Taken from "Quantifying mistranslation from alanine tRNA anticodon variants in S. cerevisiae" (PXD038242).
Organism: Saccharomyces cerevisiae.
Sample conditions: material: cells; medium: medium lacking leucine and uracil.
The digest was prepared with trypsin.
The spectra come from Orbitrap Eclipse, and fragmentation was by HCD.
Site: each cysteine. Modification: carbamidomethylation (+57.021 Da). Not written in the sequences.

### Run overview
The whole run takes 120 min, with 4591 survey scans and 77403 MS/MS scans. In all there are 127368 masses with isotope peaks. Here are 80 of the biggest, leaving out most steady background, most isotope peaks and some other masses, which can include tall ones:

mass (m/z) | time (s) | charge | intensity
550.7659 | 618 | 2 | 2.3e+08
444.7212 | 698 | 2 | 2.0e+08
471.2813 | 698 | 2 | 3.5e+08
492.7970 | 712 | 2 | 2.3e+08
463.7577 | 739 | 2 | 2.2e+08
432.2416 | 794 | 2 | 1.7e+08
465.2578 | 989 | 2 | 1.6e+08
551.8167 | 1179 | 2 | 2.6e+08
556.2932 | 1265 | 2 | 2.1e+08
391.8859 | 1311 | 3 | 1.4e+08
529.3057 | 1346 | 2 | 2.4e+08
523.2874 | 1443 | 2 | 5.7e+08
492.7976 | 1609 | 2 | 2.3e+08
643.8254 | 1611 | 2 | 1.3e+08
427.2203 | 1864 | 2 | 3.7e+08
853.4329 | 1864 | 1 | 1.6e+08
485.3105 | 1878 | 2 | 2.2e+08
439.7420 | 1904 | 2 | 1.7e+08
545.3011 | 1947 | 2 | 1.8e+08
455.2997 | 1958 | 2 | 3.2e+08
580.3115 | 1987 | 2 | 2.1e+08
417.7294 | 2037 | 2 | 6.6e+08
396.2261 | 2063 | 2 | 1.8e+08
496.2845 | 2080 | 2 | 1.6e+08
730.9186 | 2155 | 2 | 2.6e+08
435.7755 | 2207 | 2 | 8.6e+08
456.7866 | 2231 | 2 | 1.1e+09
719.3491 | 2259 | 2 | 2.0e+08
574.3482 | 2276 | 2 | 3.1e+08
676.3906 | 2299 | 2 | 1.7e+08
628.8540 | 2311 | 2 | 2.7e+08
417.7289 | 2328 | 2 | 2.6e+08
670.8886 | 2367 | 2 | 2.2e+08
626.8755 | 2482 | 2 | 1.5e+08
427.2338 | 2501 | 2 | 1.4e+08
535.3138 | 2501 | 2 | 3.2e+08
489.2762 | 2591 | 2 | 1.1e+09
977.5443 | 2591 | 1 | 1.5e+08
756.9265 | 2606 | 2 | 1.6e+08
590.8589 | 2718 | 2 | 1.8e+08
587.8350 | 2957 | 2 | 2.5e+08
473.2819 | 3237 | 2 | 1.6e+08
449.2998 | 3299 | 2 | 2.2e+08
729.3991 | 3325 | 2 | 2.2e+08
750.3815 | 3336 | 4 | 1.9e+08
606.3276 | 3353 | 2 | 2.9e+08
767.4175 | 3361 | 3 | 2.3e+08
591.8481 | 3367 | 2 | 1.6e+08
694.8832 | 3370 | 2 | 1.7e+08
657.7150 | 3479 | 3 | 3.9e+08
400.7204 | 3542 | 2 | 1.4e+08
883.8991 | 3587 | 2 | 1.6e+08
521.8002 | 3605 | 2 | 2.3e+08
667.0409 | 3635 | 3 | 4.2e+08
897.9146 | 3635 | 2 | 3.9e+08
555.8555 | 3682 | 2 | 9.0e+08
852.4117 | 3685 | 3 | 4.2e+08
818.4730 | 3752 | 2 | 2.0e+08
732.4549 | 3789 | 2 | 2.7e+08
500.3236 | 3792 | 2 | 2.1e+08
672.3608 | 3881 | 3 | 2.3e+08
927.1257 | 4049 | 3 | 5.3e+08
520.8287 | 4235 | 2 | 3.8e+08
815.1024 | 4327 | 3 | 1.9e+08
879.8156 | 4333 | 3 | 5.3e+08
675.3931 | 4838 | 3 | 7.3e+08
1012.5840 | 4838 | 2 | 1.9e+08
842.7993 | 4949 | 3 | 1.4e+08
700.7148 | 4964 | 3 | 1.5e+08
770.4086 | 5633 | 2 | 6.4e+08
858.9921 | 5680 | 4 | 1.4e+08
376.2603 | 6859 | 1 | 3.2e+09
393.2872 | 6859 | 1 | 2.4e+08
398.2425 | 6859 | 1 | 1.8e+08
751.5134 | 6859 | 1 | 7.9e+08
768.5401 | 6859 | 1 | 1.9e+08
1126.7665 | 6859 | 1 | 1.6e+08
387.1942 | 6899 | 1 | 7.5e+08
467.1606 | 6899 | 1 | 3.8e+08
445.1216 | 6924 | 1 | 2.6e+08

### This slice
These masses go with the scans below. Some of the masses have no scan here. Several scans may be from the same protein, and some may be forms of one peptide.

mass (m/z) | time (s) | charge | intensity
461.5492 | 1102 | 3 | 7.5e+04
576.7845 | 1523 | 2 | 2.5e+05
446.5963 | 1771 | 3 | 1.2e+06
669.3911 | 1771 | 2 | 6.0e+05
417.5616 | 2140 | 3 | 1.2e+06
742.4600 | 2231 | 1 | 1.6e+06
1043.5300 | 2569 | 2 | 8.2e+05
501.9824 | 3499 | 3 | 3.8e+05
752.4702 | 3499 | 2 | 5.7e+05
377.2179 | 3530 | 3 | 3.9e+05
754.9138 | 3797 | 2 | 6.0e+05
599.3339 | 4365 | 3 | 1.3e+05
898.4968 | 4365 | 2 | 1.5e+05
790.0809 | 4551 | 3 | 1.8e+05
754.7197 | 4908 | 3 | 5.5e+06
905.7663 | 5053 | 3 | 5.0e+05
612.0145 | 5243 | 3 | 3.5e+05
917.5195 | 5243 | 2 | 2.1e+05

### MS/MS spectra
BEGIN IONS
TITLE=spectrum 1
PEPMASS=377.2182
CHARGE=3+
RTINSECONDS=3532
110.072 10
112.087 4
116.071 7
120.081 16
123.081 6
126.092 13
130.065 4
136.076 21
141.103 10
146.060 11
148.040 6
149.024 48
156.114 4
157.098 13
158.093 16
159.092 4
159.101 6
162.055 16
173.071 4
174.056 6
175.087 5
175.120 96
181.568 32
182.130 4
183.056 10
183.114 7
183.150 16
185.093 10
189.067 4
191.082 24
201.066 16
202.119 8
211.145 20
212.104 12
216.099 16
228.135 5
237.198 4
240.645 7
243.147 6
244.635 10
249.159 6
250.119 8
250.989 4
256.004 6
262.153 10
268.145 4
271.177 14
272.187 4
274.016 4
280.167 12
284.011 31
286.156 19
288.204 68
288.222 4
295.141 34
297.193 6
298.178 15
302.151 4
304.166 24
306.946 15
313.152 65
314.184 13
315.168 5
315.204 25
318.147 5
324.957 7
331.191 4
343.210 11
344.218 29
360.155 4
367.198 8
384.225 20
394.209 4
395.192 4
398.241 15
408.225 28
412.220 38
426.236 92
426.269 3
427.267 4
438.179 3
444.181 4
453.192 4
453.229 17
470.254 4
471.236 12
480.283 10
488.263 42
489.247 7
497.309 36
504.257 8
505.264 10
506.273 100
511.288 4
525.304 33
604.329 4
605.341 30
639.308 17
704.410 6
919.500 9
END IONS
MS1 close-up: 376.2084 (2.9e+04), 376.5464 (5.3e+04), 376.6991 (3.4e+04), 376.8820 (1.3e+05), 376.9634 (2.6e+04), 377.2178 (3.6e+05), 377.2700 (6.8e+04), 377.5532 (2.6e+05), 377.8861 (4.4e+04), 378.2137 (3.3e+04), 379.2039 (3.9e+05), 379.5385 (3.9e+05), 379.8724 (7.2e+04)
Shortlist: no peptide assigned

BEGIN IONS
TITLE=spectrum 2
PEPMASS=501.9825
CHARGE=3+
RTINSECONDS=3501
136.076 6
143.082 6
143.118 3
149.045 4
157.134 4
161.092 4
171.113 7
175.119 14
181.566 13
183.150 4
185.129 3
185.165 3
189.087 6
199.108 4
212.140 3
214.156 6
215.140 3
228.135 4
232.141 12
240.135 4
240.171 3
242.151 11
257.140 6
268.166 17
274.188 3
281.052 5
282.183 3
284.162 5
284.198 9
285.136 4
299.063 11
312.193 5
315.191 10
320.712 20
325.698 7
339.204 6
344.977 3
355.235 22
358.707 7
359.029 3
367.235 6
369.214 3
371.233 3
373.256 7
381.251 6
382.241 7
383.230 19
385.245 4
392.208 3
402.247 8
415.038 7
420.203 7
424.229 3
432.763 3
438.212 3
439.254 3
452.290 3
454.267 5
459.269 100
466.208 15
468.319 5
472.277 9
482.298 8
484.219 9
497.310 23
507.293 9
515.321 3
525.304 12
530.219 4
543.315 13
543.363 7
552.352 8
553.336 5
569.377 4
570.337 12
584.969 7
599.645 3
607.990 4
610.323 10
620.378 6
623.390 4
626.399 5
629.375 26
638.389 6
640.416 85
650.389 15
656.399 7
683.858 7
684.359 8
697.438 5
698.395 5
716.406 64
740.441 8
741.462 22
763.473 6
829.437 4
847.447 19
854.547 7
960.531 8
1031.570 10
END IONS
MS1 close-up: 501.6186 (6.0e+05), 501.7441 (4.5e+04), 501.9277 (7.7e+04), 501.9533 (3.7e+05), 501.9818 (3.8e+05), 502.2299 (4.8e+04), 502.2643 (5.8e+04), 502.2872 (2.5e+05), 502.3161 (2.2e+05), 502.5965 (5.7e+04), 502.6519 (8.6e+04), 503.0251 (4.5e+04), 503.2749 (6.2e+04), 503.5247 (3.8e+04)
Shortlist: {"TPIAPK[+42.0106]ITPK[+42.0106]VVR": "90%"}
Peak annotations: [(143.118, "immonium K(ac)"), (171.113, "a2"), (175.119, "y1"), (199.108, "b2"), (274.188, "y2"), (282.183, "int(PIA)"), (284.198, "a3"), (312.193, "b3"), (320.712, "y5++"), (325.698, "b6++"), (339.204, "int(APK[+42.0106])"), (355.235, "a4"), (367.235, "int(PK[+42.0106]V)"), (369.214, "int(TPK[+42.0106])"), (371.233, "y6++"), (373.256, "y3"), (381.251, "int(PK[+42.0106]I)"), (382.241, "b7++"), (383.230, "b4"), (385.245, "int(K[+42.0106]IT)"), (432.763, "b8++"), (452.290, "int(IAPK[+42.0106])"), (482.298, "int(PK[+42.0106]IT)"), (543.363, "y4"), (552.352, "y9-H2O++"), (623.390, "y5-NH3"), (640.416, "y5"), (650.389, "b6"), (741.462, "y6"), (763.473, "b7"), (854.547, "y7")]

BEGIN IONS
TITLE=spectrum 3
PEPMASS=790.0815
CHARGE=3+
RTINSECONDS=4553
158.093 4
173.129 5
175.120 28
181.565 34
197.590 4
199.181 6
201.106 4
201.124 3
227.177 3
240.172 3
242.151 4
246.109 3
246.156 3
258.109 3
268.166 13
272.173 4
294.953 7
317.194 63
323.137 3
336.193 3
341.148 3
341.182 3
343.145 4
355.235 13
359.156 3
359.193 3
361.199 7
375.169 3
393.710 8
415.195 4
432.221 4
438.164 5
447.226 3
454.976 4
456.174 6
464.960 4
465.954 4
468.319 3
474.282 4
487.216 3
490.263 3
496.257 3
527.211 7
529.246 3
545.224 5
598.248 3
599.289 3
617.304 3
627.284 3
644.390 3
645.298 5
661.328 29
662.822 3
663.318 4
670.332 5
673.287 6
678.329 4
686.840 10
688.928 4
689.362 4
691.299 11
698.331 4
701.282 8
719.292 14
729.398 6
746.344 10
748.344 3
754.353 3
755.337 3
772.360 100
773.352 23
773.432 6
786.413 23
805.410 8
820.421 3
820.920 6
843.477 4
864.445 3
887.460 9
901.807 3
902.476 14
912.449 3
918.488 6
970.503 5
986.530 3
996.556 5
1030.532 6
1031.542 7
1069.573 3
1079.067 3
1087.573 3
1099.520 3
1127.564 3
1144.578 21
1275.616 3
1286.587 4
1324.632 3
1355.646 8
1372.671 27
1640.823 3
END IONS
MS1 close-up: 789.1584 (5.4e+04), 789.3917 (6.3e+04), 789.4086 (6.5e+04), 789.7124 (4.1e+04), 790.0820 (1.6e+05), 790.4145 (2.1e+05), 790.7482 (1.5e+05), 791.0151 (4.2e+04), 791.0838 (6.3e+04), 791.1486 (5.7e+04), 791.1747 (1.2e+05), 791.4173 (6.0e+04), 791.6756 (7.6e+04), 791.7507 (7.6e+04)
Shortlist: {"ILQLCTPK[+42.0106]PMNQEEK[+42.0106]LWR": "90%"}
Peak annotations: [(158.093, "y1-NH3"), (175.120, "y1"), (199.181, "a2"), (227.177, "b2"), (343.145, "int(PMN)"), (355.235, "b3"), (361.199, "y2"), (375.169, "int(LCT)"), (468.319, "b4"), (474.282, "y3"), (496.257, "int(PK[+42.0106]PM)"), (529.246, "int(CTPK[+42.0106])"), (644.390, "y4"), (678.329, "y10-NH3++"), (686.840, "y10++"), (729.398, "b6"), (773.432, "y5"), (820.421, "y12++"), (902.476, "y6"), (996.556, "b8"), (1030.532, "y7"), (1031.542, "y7 iso1"), (1144.578, "y8"), (1275.616, "y9"), (1355.646, "y10-NH3"), (1372.671, "y10")]

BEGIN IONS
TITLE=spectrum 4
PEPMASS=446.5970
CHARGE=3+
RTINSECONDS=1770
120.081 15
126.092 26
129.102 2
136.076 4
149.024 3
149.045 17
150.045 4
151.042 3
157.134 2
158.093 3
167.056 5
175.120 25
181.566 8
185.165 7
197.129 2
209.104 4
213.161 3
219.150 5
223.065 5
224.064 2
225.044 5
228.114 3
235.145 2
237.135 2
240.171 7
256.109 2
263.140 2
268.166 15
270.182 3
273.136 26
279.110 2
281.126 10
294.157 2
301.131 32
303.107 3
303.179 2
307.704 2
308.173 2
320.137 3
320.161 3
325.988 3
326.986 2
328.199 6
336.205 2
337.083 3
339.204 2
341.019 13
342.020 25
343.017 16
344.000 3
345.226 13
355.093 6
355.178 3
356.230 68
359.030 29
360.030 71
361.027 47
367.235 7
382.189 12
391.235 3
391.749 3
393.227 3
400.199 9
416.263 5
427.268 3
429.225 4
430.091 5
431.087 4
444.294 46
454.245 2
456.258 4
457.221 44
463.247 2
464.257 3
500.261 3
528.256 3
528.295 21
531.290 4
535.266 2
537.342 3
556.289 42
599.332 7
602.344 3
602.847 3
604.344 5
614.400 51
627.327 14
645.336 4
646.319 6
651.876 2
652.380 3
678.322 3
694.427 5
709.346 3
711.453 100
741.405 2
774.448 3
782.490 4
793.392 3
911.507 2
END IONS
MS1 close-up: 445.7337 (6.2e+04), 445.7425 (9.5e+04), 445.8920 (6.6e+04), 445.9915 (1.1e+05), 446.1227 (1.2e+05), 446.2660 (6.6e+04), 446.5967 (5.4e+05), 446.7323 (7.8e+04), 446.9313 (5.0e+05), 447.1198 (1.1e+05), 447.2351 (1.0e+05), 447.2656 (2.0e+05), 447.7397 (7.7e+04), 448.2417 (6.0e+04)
Shortlist: {"HYVGVAPK[+42.0106]VK[+42.0106]R": "90%"}
Peak annotations: [(126.092, "immonium K(ac)-NH3"), (136.076, "immonium Y"), (158.093, "y1-NH3"), (175.120, "y1"), (235.145, "int(YV-CO)"), (240.171, "int(PK[+42.0106]-CO)"), (263.140, "int(YV)"), (268.166, "int(PK[+42.0106])"), (270.182, "int(K[+42.0106]V)"), (273.136, "a2"), (301.131, "b2"), (307.704, "y4++"), (320.161, "int(YVG)"), (328.199, "y2-NH3"), (339.204, "int(APK[+42.0106])"), (345.226, "y2"), (356.230, "y5++"), (367.235, "int(PK[+42.0106]V)"), (382.189, "b3-H2O"), (391.749, "y6++"), (400.199, "b3"), (427.268, "y3-NH3"), (429.225, "a4"), (444.294, "y3"), (457.221, "b4"), (528.295, "a5"), (537.342, "int(PK[+42.0106]VK[+42.0106])"), (556.289, "b5"), (599.332, "a6"), (614.400, "y4"), (627.327, "b6"), (694.427, "y5-NH3"), (711.453, "y5"), (782.490, "y6")]

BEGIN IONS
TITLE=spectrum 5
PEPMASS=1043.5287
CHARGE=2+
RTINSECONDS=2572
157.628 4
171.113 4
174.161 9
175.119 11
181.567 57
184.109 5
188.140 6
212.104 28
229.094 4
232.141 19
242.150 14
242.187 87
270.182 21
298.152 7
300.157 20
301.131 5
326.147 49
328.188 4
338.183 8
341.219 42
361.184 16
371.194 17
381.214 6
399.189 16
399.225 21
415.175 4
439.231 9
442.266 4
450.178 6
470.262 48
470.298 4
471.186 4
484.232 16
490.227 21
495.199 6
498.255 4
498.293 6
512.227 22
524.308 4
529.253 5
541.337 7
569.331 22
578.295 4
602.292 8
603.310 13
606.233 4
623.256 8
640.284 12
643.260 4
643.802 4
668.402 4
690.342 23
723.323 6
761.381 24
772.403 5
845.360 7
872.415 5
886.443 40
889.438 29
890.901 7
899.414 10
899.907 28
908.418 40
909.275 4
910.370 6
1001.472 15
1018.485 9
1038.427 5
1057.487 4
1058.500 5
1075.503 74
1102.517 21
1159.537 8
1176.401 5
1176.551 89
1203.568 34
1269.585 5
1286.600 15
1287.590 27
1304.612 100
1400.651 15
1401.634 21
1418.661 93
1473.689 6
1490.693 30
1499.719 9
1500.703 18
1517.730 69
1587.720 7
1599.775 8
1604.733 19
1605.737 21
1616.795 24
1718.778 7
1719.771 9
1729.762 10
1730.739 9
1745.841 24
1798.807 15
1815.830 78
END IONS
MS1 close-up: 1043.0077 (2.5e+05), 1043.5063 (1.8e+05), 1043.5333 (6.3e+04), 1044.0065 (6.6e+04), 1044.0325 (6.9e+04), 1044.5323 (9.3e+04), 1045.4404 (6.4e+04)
Shortlist: not identified

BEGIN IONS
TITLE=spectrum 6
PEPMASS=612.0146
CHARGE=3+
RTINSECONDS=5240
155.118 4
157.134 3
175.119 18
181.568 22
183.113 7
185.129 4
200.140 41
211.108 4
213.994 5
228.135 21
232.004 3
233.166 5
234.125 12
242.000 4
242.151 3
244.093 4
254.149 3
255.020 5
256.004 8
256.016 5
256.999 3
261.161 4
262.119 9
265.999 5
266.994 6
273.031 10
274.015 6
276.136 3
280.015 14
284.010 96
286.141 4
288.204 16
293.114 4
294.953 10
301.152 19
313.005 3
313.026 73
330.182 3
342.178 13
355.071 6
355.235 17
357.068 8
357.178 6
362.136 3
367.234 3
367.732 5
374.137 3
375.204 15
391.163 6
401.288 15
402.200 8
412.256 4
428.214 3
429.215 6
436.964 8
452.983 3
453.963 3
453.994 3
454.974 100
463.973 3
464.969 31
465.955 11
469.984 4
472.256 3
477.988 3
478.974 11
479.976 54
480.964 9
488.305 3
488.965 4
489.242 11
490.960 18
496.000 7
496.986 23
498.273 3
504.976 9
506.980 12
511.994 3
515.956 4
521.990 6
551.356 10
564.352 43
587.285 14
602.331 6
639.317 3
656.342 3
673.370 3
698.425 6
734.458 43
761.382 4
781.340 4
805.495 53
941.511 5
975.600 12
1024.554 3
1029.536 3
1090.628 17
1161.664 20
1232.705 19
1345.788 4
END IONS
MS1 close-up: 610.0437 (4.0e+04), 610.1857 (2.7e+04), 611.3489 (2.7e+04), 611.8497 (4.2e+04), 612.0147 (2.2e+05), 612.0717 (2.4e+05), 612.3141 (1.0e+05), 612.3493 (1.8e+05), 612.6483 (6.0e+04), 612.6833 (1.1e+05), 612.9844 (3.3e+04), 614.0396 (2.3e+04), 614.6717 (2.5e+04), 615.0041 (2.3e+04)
Shortlist: {"NLNFLAADK[+42.0106]AK[+42.0106]YLIR": "90%"}
Peak annotations: [(175.119, "y1"), (200.140, "a2"), (211.108, "b2-NH3"), (228.135, "b2"), (288.204, "y2"), (342.178, "b3"), (357.178, "int(ADK[+42.0106])"), (367.732, "y5++"), (375.204, "int(LNF)"), (401.288, "y3"), (412.256, "int(K[+42.0106]AK[+42.0106])"), (428.214, "int(AADK[+42.0106])"), (488.305, "y7++"), (489.242, "b4"), (564.352, "y4"), (602.331, "b5"), (656.342, "b6-NH3"), (673.370, "b6"), (734.458, "y5"), (805.495, "y6"), (975.600, "y7"), (1029.536, "b9"), (1090.628, "y8"), (1161.664, "y9"), (1232.705, "y10"), (1345.788, "y11")]

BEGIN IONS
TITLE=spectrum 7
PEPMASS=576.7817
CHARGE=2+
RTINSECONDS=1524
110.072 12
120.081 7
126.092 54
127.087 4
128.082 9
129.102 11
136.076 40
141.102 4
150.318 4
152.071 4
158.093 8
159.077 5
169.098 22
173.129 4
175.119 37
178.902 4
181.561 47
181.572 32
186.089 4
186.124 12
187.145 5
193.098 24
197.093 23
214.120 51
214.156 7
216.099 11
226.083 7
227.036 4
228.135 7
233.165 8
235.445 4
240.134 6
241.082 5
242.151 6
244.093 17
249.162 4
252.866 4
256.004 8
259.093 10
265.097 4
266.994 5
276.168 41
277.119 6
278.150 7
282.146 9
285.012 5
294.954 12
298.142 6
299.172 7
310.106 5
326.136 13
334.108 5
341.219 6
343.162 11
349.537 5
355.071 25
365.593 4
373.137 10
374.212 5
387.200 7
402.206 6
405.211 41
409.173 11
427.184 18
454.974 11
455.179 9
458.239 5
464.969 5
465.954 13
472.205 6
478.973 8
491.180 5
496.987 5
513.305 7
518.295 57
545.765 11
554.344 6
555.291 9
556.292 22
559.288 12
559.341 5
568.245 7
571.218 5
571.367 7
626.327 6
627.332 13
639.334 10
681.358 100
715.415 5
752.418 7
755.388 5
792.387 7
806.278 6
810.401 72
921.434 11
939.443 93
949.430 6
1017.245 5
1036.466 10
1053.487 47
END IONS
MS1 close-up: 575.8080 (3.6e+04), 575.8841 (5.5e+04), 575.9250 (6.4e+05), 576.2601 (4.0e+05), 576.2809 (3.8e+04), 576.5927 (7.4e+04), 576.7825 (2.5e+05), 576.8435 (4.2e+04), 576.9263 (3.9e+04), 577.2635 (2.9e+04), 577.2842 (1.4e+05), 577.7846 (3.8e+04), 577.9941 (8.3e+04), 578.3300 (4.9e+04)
Shortlist: {"VNEEYIETR": "99%"}
Peak annotations: [(136.076, "immonium Y"), (158.093, "y1-NH3"), (175.119, "y1"), (186.124, "a2"), (197.093, "b2-NH3"), (214.120, "b2"), (216.099, "int(NE-CO)"), (226.083, "int(NE-H2O)"), (241.082, "int(EE-H2O)"), (244.093, "int(NE)"), (259.093, "int(EE)"), (276.168, "y2"), (326.136, "b3-NH3"), (343.162, "b3"), (373.137, "int(NEE)"), (387.200, "y3-H2O"), (405.211, "y3"), (455.179, "b4-NH3"), (472.205, "b4"), (518.295, "y4"), (681.358, "y5"), (792.387, "y6-H2O"), (810.401, "y6"), (921.434, "y7-H2O"), (939.443, "y7"), (1036.466, "y8-NH3"), (1053.487, "y8")]

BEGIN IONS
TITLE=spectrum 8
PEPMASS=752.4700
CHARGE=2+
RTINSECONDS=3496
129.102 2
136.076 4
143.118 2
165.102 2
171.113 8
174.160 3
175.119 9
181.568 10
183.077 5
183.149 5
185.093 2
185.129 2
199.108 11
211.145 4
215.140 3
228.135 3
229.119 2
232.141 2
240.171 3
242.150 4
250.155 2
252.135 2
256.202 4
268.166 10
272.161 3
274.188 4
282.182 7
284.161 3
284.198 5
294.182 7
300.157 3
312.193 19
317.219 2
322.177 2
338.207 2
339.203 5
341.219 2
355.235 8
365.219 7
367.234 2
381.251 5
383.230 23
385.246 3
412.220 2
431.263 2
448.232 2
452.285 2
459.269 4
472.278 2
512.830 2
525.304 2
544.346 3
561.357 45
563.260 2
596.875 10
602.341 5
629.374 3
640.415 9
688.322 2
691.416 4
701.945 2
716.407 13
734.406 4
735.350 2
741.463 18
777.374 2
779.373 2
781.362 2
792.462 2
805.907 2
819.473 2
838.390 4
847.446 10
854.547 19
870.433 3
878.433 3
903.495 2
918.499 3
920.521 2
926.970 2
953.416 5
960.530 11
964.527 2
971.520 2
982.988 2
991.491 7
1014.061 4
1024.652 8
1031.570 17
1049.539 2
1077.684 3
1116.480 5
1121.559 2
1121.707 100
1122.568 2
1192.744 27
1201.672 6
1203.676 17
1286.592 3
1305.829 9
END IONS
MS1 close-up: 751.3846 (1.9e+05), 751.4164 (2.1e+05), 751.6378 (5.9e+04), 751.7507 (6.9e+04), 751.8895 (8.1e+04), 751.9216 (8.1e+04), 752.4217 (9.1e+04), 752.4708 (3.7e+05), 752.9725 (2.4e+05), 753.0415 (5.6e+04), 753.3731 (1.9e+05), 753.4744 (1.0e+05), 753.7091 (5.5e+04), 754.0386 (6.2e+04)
Same neutral mass as scan 2, at another charge and at about the same time. The peaks in common include that scan's b2, b3, b4, y1, y2, y5, y6 and y7.
Shortlist: {"TPIAPK[+42.0106]ITPK[+42.0106]VVR": "90%"}
Peak annotations: [(143.118, "immonium K(ac)"), (171.113, "a2"), (175.119, "y1"), (183.149, "int(PI-CO)"), (185.129, "int(IA)"), (199.108, "b2"), (211.145, "int(PI)"), (215.140, "int(IT)"), (240.171, "int(PK[+42.0106]-CO)"), (268.166, "int(PK[+42.0106])"), (274.188, "y2"), (282.182, "int(PIA)"), (284.198, "a3"), (294.182, "b3-H2O"), (312.193, "b3"), (339.203, "int(APK[+42.0106])"), (355.235, "a4"), (365.219, "b4-H2O"), (367.234, "int(PK[+42.0106]V)"), (381.251, "int(PK[+42.0106]I)"), (383.230, "b4"), (385.246, "int(K[+42.0106]IT)"), (452.285, "int(IAPK[+42.0106])"), (512.830, "y8++"), (561.357, "y9++"), (596.875, "y10++"), (640.415, "y5"), (701.945, "y12++"), (741.463, "y6"), (854.547, "y7"), (1024.652, "y8"), (1121.707, "y9"), (1192.744, "y10"), (1305.829, "y11")]

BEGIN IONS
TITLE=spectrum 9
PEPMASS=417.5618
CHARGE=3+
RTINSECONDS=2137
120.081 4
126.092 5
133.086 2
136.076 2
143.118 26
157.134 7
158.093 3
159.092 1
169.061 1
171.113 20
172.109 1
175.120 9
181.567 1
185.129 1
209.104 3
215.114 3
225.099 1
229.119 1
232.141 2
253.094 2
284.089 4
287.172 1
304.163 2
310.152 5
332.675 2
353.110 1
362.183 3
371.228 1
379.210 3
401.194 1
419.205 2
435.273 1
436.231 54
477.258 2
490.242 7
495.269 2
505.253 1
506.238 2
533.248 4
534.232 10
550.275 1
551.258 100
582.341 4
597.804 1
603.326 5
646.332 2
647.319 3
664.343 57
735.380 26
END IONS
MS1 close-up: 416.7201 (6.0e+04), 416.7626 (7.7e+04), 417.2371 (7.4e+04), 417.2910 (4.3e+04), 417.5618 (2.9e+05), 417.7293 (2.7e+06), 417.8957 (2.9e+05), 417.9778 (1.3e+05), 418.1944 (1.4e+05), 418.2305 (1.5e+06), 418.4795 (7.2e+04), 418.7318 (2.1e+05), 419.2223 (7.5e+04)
Shortlist: {"AHTPAK[+42.0106]LWER": "85%"}
Peak annotations: [(126.092, "immonium K(ac)-NH3"), (143.118, "immonium K(ac)"), (158.093, "y1-NH3"), (159.092, "immonium W"), (175.120, "y1"), (209.104, "b2"), (304.163, "y2"), (310.152, "b3"), (490.242, "y3"), (603.326, "y4")]

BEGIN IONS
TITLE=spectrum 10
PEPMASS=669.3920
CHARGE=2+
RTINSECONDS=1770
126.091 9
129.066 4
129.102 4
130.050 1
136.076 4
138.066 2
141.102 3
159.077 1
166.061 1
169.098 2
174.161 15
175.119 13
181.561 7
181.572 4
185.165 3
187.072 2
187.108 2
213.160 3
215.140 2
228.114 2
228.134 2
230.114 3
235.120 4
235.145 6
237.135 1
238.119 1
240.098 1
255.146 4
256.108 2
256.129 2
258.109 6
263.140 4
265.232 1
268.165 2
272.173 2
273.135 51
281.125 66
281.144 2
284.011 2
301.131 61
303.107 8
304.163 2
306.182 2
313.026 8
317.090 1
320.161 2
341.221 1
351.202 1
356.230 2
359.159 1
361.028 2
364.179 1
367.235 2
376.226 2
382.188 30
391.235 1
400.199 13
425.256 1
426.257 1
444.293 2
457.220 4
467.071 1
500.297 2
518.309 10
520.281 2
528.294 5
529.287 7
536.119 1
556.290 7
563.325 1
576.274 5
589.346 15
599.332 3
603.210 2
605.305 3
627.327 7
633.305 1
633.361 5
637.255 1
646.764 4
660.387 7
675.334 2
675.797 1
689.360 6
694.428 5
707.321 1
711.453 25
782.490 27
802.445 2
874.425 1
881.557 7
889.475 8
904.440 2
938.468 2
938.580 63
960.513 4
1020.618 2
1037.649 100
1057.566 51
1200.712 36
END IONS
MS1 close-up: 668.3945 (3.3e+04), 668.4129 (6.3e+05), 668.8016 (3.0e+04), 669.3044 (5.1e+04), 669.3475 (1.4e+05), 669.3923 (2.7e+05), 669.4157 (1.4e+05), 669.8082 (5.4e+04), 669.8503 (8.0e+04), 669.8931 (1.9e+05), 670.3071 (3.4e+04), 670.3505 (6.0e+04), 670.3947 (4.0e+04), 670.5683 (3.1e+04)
Same neutral mass as scan 4, at another charge and at about the same time. Recurring here: that scan's b4, b5, b6, y1, y3, y5, y5++ and y6.
Shortlist: {"HYVGVAPK[+42.0106]VK[+42.0106]R": "90%"}
Peak annotations: [(126.091, "immonium K(ac)-NH3"), (136.076, "immonium Y"), (141.102, "int(AP-CO)"), (169.098, "int(AP)"), (175.119, "y1"), (228.134, "int(GVA)"), (235.145, "int(YV-CO)"), (263.140, "int(YV)"), (268.165, "int(PK[+42.0106])"), (273.135, "a2"), (301.131, "b2"), (320.161, "int(YVG)"), (356.230, "y5++"), (367.235, "int(PK[+42.0106]V)"), (382.188, "b3-H2O"), (400.199, "b3"), (444.293, "y3"), (457.220, "b4"), (528.294, "a5"), (556.290, "b5"), (599.332, "a6"), (627.327, "b6"), (660.387, "prec-H2O++"), (694.428, "y5-NH3"), (711.453, "y5"), (782.490, "y6"), (881.557, "y7"), (938.580, "y8"), (1020.618, "y9-NH3"), (1037.649, "y9"), (1200.712, "y10")]

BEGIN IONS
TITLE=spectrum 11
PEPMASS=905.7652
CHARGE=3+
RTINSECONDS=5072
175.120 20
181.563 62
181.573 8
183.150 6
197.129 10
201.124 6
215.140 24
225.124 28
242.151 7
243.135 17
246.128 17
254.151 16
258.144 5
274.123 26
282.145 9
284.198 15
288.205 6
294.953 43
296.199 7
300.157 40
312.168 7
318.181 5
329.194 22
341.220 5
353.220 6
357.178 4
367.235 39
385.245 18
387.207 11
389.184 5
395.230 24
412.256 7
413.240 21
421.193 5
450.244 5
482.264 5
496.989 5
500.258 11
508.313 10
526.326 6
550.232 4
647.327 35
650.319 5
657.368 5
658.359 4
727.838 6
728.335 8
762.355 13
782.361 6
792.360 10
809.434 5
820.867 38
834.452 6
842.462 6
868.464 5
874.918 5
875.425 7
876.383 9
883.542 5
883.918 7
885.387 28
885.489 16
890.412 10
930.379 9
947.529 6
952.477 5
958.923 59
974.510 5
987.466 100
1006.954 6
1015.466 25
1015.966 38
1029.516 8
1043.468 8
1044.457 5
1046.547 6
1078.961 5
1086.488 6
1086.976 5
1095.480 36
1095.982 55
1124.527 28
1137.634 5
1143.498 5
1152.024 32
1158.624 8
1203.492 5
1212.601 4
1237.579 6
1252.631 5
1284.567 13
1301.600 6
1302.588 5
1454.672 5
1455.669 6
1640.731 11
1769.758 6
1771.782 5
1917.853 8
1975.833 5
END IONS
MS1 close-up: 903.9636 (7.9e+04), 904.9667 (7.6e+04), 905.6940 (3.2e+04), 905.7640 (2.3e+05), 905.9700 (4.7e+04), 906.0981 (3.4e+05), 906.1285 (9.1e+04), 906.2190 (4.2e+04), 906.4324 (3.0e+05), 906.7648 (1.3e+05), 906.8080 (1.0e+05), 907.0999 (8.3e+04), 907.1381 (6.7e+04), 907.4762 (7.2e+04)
Shortlist: {"ELGILCIFEGEK[+42.0106]CHPQDFGNPGR": "99%"}
Peak annotations: [(175.120, "y1"), (215.140, "a2"), (225.124, "b2-H2O"), (243.135, "b2"), (246.128, "int(LC-CO)"), (274.123, "int(LC)"), (282.145, "b3-H2O"), (284.198, "int(LGI)"), (300.157, "b3"), (312.168, "y3-NH3"), (329.194, "y3"), (357.178, "int(GEK[+42.0106])"), (385.245, "a4"), (387.207, "int(ILC)"), (395.230, "b4-H2O"), (413.240, "b4"), (421.193, "int(CIF)"), (500.258, "y5"), (508.313, "b5-H2O"), (526.326, "b5"), (550.232, "int(CIFE)"), (647.327, "y6"), (727.838, "y12++"), (728.335, "y12++ iso1"), (762.355, "y7"), (792.360, "y13++"), (820.867, "y14++"), (876.383, "y15-H2O++"), (885.387, "y15++"), (890.412, "y8"), (958.923, "y16++"), (987.466, "y9"), (1006.954, "y17-NH3++"), (1015.466, "y17++"), (1015.966, "y17++ iso1"), (1086.976, "y18-NH3++"), (1095.480, "y18++"), (1095.982, "y18++ iso1"), (1124.527, "y10"), (1152.024, "y19++"), (1284.567, "y11"), (1454.672, "y12"), (1455.669, "y12 iso1"), (1640.731, "y14"), (1769.758, "y15")]

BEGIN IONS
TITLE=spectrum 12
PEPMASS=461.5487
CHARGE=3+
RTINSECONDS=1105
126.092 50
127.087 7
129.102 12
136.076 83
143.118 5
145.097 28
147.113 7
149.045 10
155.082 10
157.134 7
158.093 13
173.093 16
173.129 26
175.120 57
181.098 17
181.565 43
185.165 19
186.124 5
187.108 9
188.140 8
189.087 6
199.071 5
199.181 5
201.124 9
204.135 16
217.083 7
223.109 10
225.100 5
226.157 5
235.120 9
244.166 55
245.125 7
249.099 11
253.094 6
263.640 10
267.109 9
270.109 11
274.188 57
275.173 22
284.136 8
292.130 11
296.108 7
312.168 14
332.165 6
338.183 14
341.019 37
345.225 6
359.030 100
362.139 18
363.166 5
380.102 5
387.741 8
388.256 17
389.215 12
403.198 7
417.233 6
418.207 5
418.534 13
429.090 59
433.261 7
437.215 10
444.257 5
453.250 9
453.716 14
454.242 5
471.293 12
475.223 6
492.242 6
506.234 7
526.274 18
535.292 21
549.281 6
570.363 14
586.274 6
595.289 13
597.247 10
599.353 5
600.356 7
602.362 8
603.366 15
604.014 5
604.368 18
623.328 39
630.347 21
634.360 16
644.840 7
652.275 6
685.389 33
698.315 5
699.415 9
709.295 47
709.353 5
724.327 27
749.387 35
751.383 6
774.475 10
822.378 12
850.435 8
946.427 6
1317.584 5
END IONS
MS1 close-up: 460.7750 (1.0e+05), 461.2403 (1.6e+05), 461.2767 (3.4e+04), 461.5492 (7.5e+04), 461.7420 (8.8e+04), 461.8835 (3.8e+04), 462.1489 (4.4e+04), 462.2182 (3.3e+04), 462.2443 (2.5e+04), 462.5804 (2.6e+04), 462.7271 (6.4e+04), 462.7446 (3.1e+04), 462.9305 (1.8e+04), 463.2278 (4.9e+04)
Shortlist: unidentified

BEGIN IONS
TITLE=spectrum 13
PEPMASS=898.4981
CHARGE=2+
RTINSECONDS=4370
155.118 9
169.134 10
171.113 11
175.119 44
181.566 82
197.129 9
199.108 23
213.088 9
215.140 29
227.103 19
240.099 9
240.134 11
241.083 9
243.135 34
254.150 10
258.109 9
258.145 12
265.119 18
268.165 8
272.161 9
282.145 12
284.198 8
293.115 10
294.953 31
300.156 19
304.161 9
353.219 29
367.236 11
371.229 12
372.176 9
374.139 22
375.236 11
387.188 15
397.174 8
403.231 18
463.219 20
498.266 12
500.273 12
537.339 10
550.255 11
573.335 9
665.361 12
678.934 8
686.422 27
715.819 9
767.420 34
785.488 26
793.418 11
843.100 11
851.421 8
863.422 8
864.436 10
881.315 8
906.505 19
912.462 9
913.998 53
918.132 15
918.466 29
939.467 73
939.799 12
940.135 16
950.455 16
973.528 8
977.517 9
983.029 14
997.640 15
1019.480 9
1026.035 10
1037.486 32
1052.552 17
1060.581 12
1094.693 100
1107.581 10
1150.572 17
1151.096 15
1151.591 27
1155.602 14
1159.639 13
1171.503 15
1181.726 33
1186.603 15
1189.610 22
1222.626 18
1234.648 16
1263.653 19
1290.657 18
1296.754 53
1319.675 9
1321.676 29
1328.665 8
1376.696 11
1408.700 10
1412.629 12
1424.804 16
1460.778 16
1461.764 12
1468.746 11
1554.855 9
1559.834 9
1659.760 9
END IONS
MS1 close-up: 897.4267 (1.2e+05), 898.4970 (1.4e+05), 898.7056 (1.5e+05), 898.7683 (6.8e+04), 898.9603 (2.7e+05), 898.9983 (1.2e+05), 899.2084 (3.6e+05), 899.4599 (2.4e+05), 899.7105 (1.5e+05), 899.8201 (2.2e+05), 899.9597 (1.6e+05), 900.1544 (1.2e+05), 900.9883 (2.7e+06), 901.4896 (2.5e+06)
Shortlist: {"LEEQDSPVLVLK[+42.0106]IDR": "99%"}
Peak annotations: [(175.119, "y1"), (215.140, "a2"), (243.135, "b2"), (372.176, "b3"), (403.231, "y3"), (573.335, "y4"), (686.422, "y5"), (785.488, "y6"), (997.640, "y8"), (1094.693, "y9"), (1181.726, "y10"), (1296.754, "y11"), (1424.804, "y12")]

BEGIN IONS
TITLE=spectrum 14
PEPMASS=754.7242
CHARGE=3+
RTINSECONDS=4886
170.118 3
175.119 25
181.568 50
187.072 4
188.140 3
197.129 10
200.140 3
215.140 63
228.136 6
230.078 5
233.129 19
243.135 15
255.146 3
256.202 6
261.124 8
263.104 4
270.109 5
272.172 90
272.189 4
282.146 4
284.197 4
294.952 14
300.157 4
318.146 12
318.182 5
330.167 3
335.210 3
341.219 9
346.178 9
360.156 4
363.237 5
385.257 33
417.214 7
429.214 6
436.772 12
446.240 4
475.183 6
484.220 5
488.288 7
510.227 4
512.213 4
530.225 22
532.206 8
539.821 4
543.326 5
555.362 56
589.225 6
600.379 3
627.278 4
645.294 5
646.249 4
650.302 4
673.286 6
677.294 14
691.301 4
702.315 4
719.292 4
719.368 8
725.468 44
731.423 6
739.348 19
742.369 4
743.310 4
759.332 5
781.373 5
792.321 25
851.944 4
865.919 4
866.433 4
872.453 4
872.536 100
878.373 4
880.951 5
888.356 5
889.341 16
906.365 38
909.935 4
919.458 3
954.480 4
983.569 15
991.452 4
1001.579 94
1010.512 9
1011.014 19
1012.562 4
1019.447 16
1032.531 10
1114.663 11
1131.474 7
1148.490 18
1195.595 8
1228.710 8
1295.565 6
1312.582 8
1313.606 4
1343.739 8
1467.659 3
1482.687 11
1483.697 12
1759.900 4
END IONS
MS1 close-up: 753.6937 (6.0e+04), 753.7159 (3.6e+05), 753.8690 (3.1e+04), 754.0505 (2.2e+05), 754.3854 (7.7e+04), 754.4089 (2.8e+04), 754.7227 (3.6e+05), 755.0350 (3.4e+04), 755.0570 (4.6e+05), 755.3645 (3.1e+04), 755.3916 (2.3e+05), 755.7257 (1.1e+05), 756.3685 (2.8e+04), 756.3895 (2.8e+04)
Shortlist: {"EIPYGPDFDNIEFK[+42.0106]K[+42.0106]IPR": "90%"}
Peak annotations: [(175.119, "y1"), (200.140, "int(NI-CO)"), (215.140, "a2"), (228.136, "int(NI)"), (230.078, "int(DN)"), (233.129, "int(PY-CO)"), (243.135, "b2"), (255.146, "y2-NH3"), (256.202, "int(K[+42.0106]I-CO)"), (261.124, "int(PY)"), (263.104, "int(DF)"), (270.109, "int(GPD)"), (272.172, "y2"), (284.197, "int(K[+42.0106]I)"), (318.146, "int(PYG)"), (318.182, "int(FK[+42.0106])"), (341.219, "int(K[+42.0106]K[+42.0106])"), (360.156, "int(PDF)"), (363.237, "y5++"), (385.257, "y3"), (436.772, "y6++"), (475.183, "int(PDFD)"), (488.288, "int(FK[+42.0106]K[+42.0106])"), (530.225, "int(PYGPD)"), (555.362, "y4"), (589.225, "int(PDFDN)"), (677.294, "int(PYGPDF)"), (702.315, "int(PDFDNI)"), (725.468, "y5"), (851.944, "y13++"), (872.536, "y6"), (983.569, "y7-H2O"), (1001.579, "y7"), (1010.512, "y16++"), (1011.014, "y16++ iso1"), (1114.663, "y8"), (1131.474, "b10-NH3"), (1148.490, "b10"), (1228.710, "y9"), (1343.739, "y10"), (1759.900, "y14")]

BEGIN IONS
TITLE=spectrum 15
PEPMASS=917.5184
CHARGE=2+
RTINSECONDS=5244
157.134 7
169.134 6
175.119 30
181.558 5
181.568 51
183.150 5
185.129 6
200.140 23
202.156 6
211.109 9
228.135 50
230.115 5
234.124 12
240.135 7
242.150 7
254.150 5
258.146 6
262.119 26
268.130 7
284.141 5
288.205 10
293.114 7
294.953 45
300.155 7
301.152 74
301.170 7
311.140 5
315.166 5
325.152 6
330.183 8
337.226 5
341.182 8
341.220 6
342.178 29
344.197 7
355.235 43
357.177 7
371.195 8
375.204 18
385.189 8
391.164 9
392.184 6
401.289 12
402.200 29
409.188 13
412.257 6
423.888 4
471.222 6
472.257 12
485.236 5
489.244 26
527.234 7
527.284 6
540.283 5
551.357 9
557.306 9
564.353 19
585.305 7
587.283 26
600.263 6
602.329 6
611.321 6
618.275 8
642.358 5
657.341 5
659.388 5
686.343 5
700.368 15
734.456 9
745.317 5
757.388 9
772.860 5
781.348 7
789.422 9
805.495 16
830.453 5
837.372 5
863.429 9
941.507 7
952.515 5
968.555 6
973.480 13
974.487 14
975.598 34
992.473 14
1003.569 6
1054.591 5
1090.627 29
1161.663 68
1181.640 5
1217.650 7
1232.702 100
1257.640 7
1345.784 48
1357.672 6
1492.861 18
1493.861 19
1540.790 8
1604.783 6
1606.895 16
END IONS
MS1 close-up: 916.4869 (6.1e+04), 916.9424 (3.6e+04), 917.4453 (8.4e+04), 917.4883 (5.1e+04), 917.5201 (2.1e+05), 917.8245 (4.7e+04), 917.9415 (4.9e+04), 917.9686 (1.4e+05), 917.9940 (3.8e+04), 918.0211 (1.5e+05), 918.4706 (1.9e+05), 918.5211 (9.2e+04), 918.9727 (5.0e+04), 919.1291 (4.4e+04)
Same neutral mass as scan 6, at another charge and at about the same time. Shared peaks include scan 6's y4, y5, y6, y7, y8, y9, y10 and y11.
Shortlist: {"NLNFLAADK[+42.0106]AK[+42.0106]YLIR": "90%"}
Peak annotations: [(157.134, "int(LA-CO)"), (175.119, "y1"), (185.129, "int(LA)"), (200.140, "a2"), (211.109, "b2-NH3"), (228.135, "b2"), (234.124, "int(NF-CO)"), (242.150, "int(K[+42.0106]A)"), (262.119, "int(NF)"), (288.205, "y2"), (325.152, "b3-NH3"), (342.178, "b3"), (357.177, "int(ADK[+42.0106])"), (371.195, "int(LAAD)"), (375.204, "int(LNF)"), (401.289, "y3"), (412.257, "int(K[+42.0106]AK[+42.0106])"), (489.244, "b4"), (527.284, "int(DK[+42.0106]AK[+42.0106])"), (564.353, "y4"), (585.305, "b5-NH3"), (602.329, "b5"), (734.456, "y5"), (805.495, "y6"), (830.453, "b14++"), (975.598, "y7"), (1090.627, "y8"), (1161.663, "y9"), (1232.702, "y10"), (1345.784, "y11"), (1492.861, "y12"), (1493.861, "y12 iso1"), (1606.895, "y13")]

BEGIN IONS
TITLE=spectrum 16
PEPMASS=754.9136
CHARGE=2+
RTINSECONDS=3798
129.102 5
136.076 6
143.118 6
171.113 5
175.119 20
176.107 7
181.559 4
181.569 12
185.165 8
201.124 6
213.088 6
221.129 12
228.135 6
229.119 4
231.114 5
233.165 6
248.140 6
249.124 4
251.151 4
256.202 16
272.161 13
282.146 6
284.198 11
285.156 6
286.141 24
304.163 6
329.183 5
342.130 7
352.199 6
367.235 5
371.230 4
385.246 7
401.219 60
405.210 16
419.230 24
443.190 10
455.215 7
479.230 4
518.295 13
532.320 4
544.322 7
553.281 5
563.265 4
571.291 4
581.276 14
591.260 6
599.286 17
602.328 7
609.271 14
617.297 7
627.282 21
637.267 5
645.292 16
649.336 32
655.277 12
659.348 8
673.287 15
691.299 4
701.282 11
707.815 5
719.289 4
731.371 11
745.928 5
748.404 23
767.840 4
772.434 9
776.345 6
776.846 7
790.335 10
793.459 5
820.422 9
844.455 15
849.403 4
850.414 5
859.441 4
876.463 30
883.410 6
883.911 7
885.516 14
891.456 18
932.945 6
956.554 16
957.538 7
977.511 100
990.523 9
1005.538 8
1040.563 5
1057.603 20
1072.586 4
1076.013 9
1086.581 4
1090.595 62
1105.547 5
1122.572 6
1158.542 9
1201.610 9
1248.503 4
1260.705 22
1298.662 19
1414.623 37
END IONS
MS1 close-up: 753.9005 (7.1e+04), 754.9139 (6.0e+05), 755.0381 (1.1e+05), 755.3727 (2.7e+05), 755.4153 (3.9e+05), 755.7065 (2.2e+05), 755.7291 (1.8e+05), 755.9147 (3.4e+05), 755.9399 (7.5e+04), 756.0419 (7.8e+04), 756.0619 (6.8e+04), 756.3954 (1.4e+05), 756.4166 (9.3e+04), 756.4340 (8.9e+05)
Shortlist: {"FTK[+42.0106]LTQVMITER": "99%"}
Peak annotations: [(143.118, "immonium K(ac)"), (175.119, "y1"), (221.129, "a2"), (228.135, "int(QV)"), (231.114, "b2-H2O"), (249.124, "b2"), (256.202, "int(K[+42.0106]L-CO)"), (272.161, "int(TK[+42.0106])"), (284.198, "int(K[+42.0106]L)"), (304.163, "y2"), (329.183, "int(TQV)"), (367.235, "int(TK[+42.0106]L-H2O)"), (385.246, "int(TK[+42.0106]L)"), (401.219, "b3-H2O"), (405.210, "y3"), (419.230, "b3"), (518.295, "y4"), (649.336, "y5"), (659.348, "b11-NH3++"), (731.371, "y6-NH3"), (748.404, "y6"), (859.441, "y7-NH3"), (876.463, "y7"), (977.511, "y8"), (1072.586, "y9-H2O"), (1090.595, "y9"), (1260.705, "y10")]

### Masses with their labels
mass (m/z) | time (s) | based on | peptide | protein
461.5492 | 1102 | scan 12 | not assigned | -
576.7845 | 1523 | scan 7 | VNEEYIETR | STR2
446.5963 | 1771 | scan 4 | HYVGVAPK[+42.0106]VK[+42.0106]R | MAK16
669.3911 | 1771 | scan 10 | HYVGVAPK[+42.0106]VK[+42.0106]R | MAK16
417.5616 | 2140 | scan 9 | AHTPAK[+42.0106]LWER | MAK16
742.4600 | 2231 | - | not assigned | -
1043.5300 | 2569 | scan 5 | not assigned | -
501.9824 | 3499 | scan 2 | TPIAPK[+42.0106]ITPK[+42.0106]VVR | SEC65
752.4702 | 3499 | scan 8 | TPIAPK[+42.0106]ITPK[+42.0106]VVR | SEC65
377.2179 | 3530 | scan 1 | not assigned | -
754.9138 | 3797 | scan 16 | FTK[+42.0106]LTQVMITER | MAK16
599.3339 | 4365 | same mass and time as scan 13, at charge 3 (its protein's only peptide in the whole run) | LEEQDSPVLVLK[+42.0106]IDR | YRB30 (rests on one peptide)
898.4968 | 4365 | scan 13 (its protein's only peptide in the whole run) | LEEQDSPVLVLK[+42.0106]IDR | YRB30 (rests on one peptide)
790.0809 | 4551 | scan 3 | ILQLCTPK[+42.0106]PMNQEEK[+42.0106]LWR | STR2
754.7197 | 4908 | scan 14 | EIPYGPDFDNIEFK[+42.0106]K[+42.0106]IPR | SEC65
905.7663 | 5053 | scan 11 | ELGILCIFEGEK[+42.0106]CHPQDFGNPGR | SEC65
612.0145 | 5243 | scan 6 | NLNFLAADK[+42.0106]AK[+42.0106]YLIR | STR2
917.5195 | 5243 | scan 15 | NLNFLAADK[+42.0106]AK[+42.0106]YLIR | STR2

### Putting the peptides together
- Scans 2, 8, 11 and 14: 3 peptides of Signal recognition particle subunit SEC65 (SEC65, P29478). These scans cover residues 29-41, 138-160 and 205-222 of its 273 residues.
- Scans 3, 6, 7 and 15: 3 peptides of Cystathionine gamma-synthase (STR2, P47164). These scans cover residues 101-118, 185-193 and 197-211 of its 639 residues.
- Scans 4, 9, 10 and 16: 3 peptides of Protein MAK16 (MAK16, P10962). These scans cover residues 70-79, 112-123 and 133-143 of its 306 residues.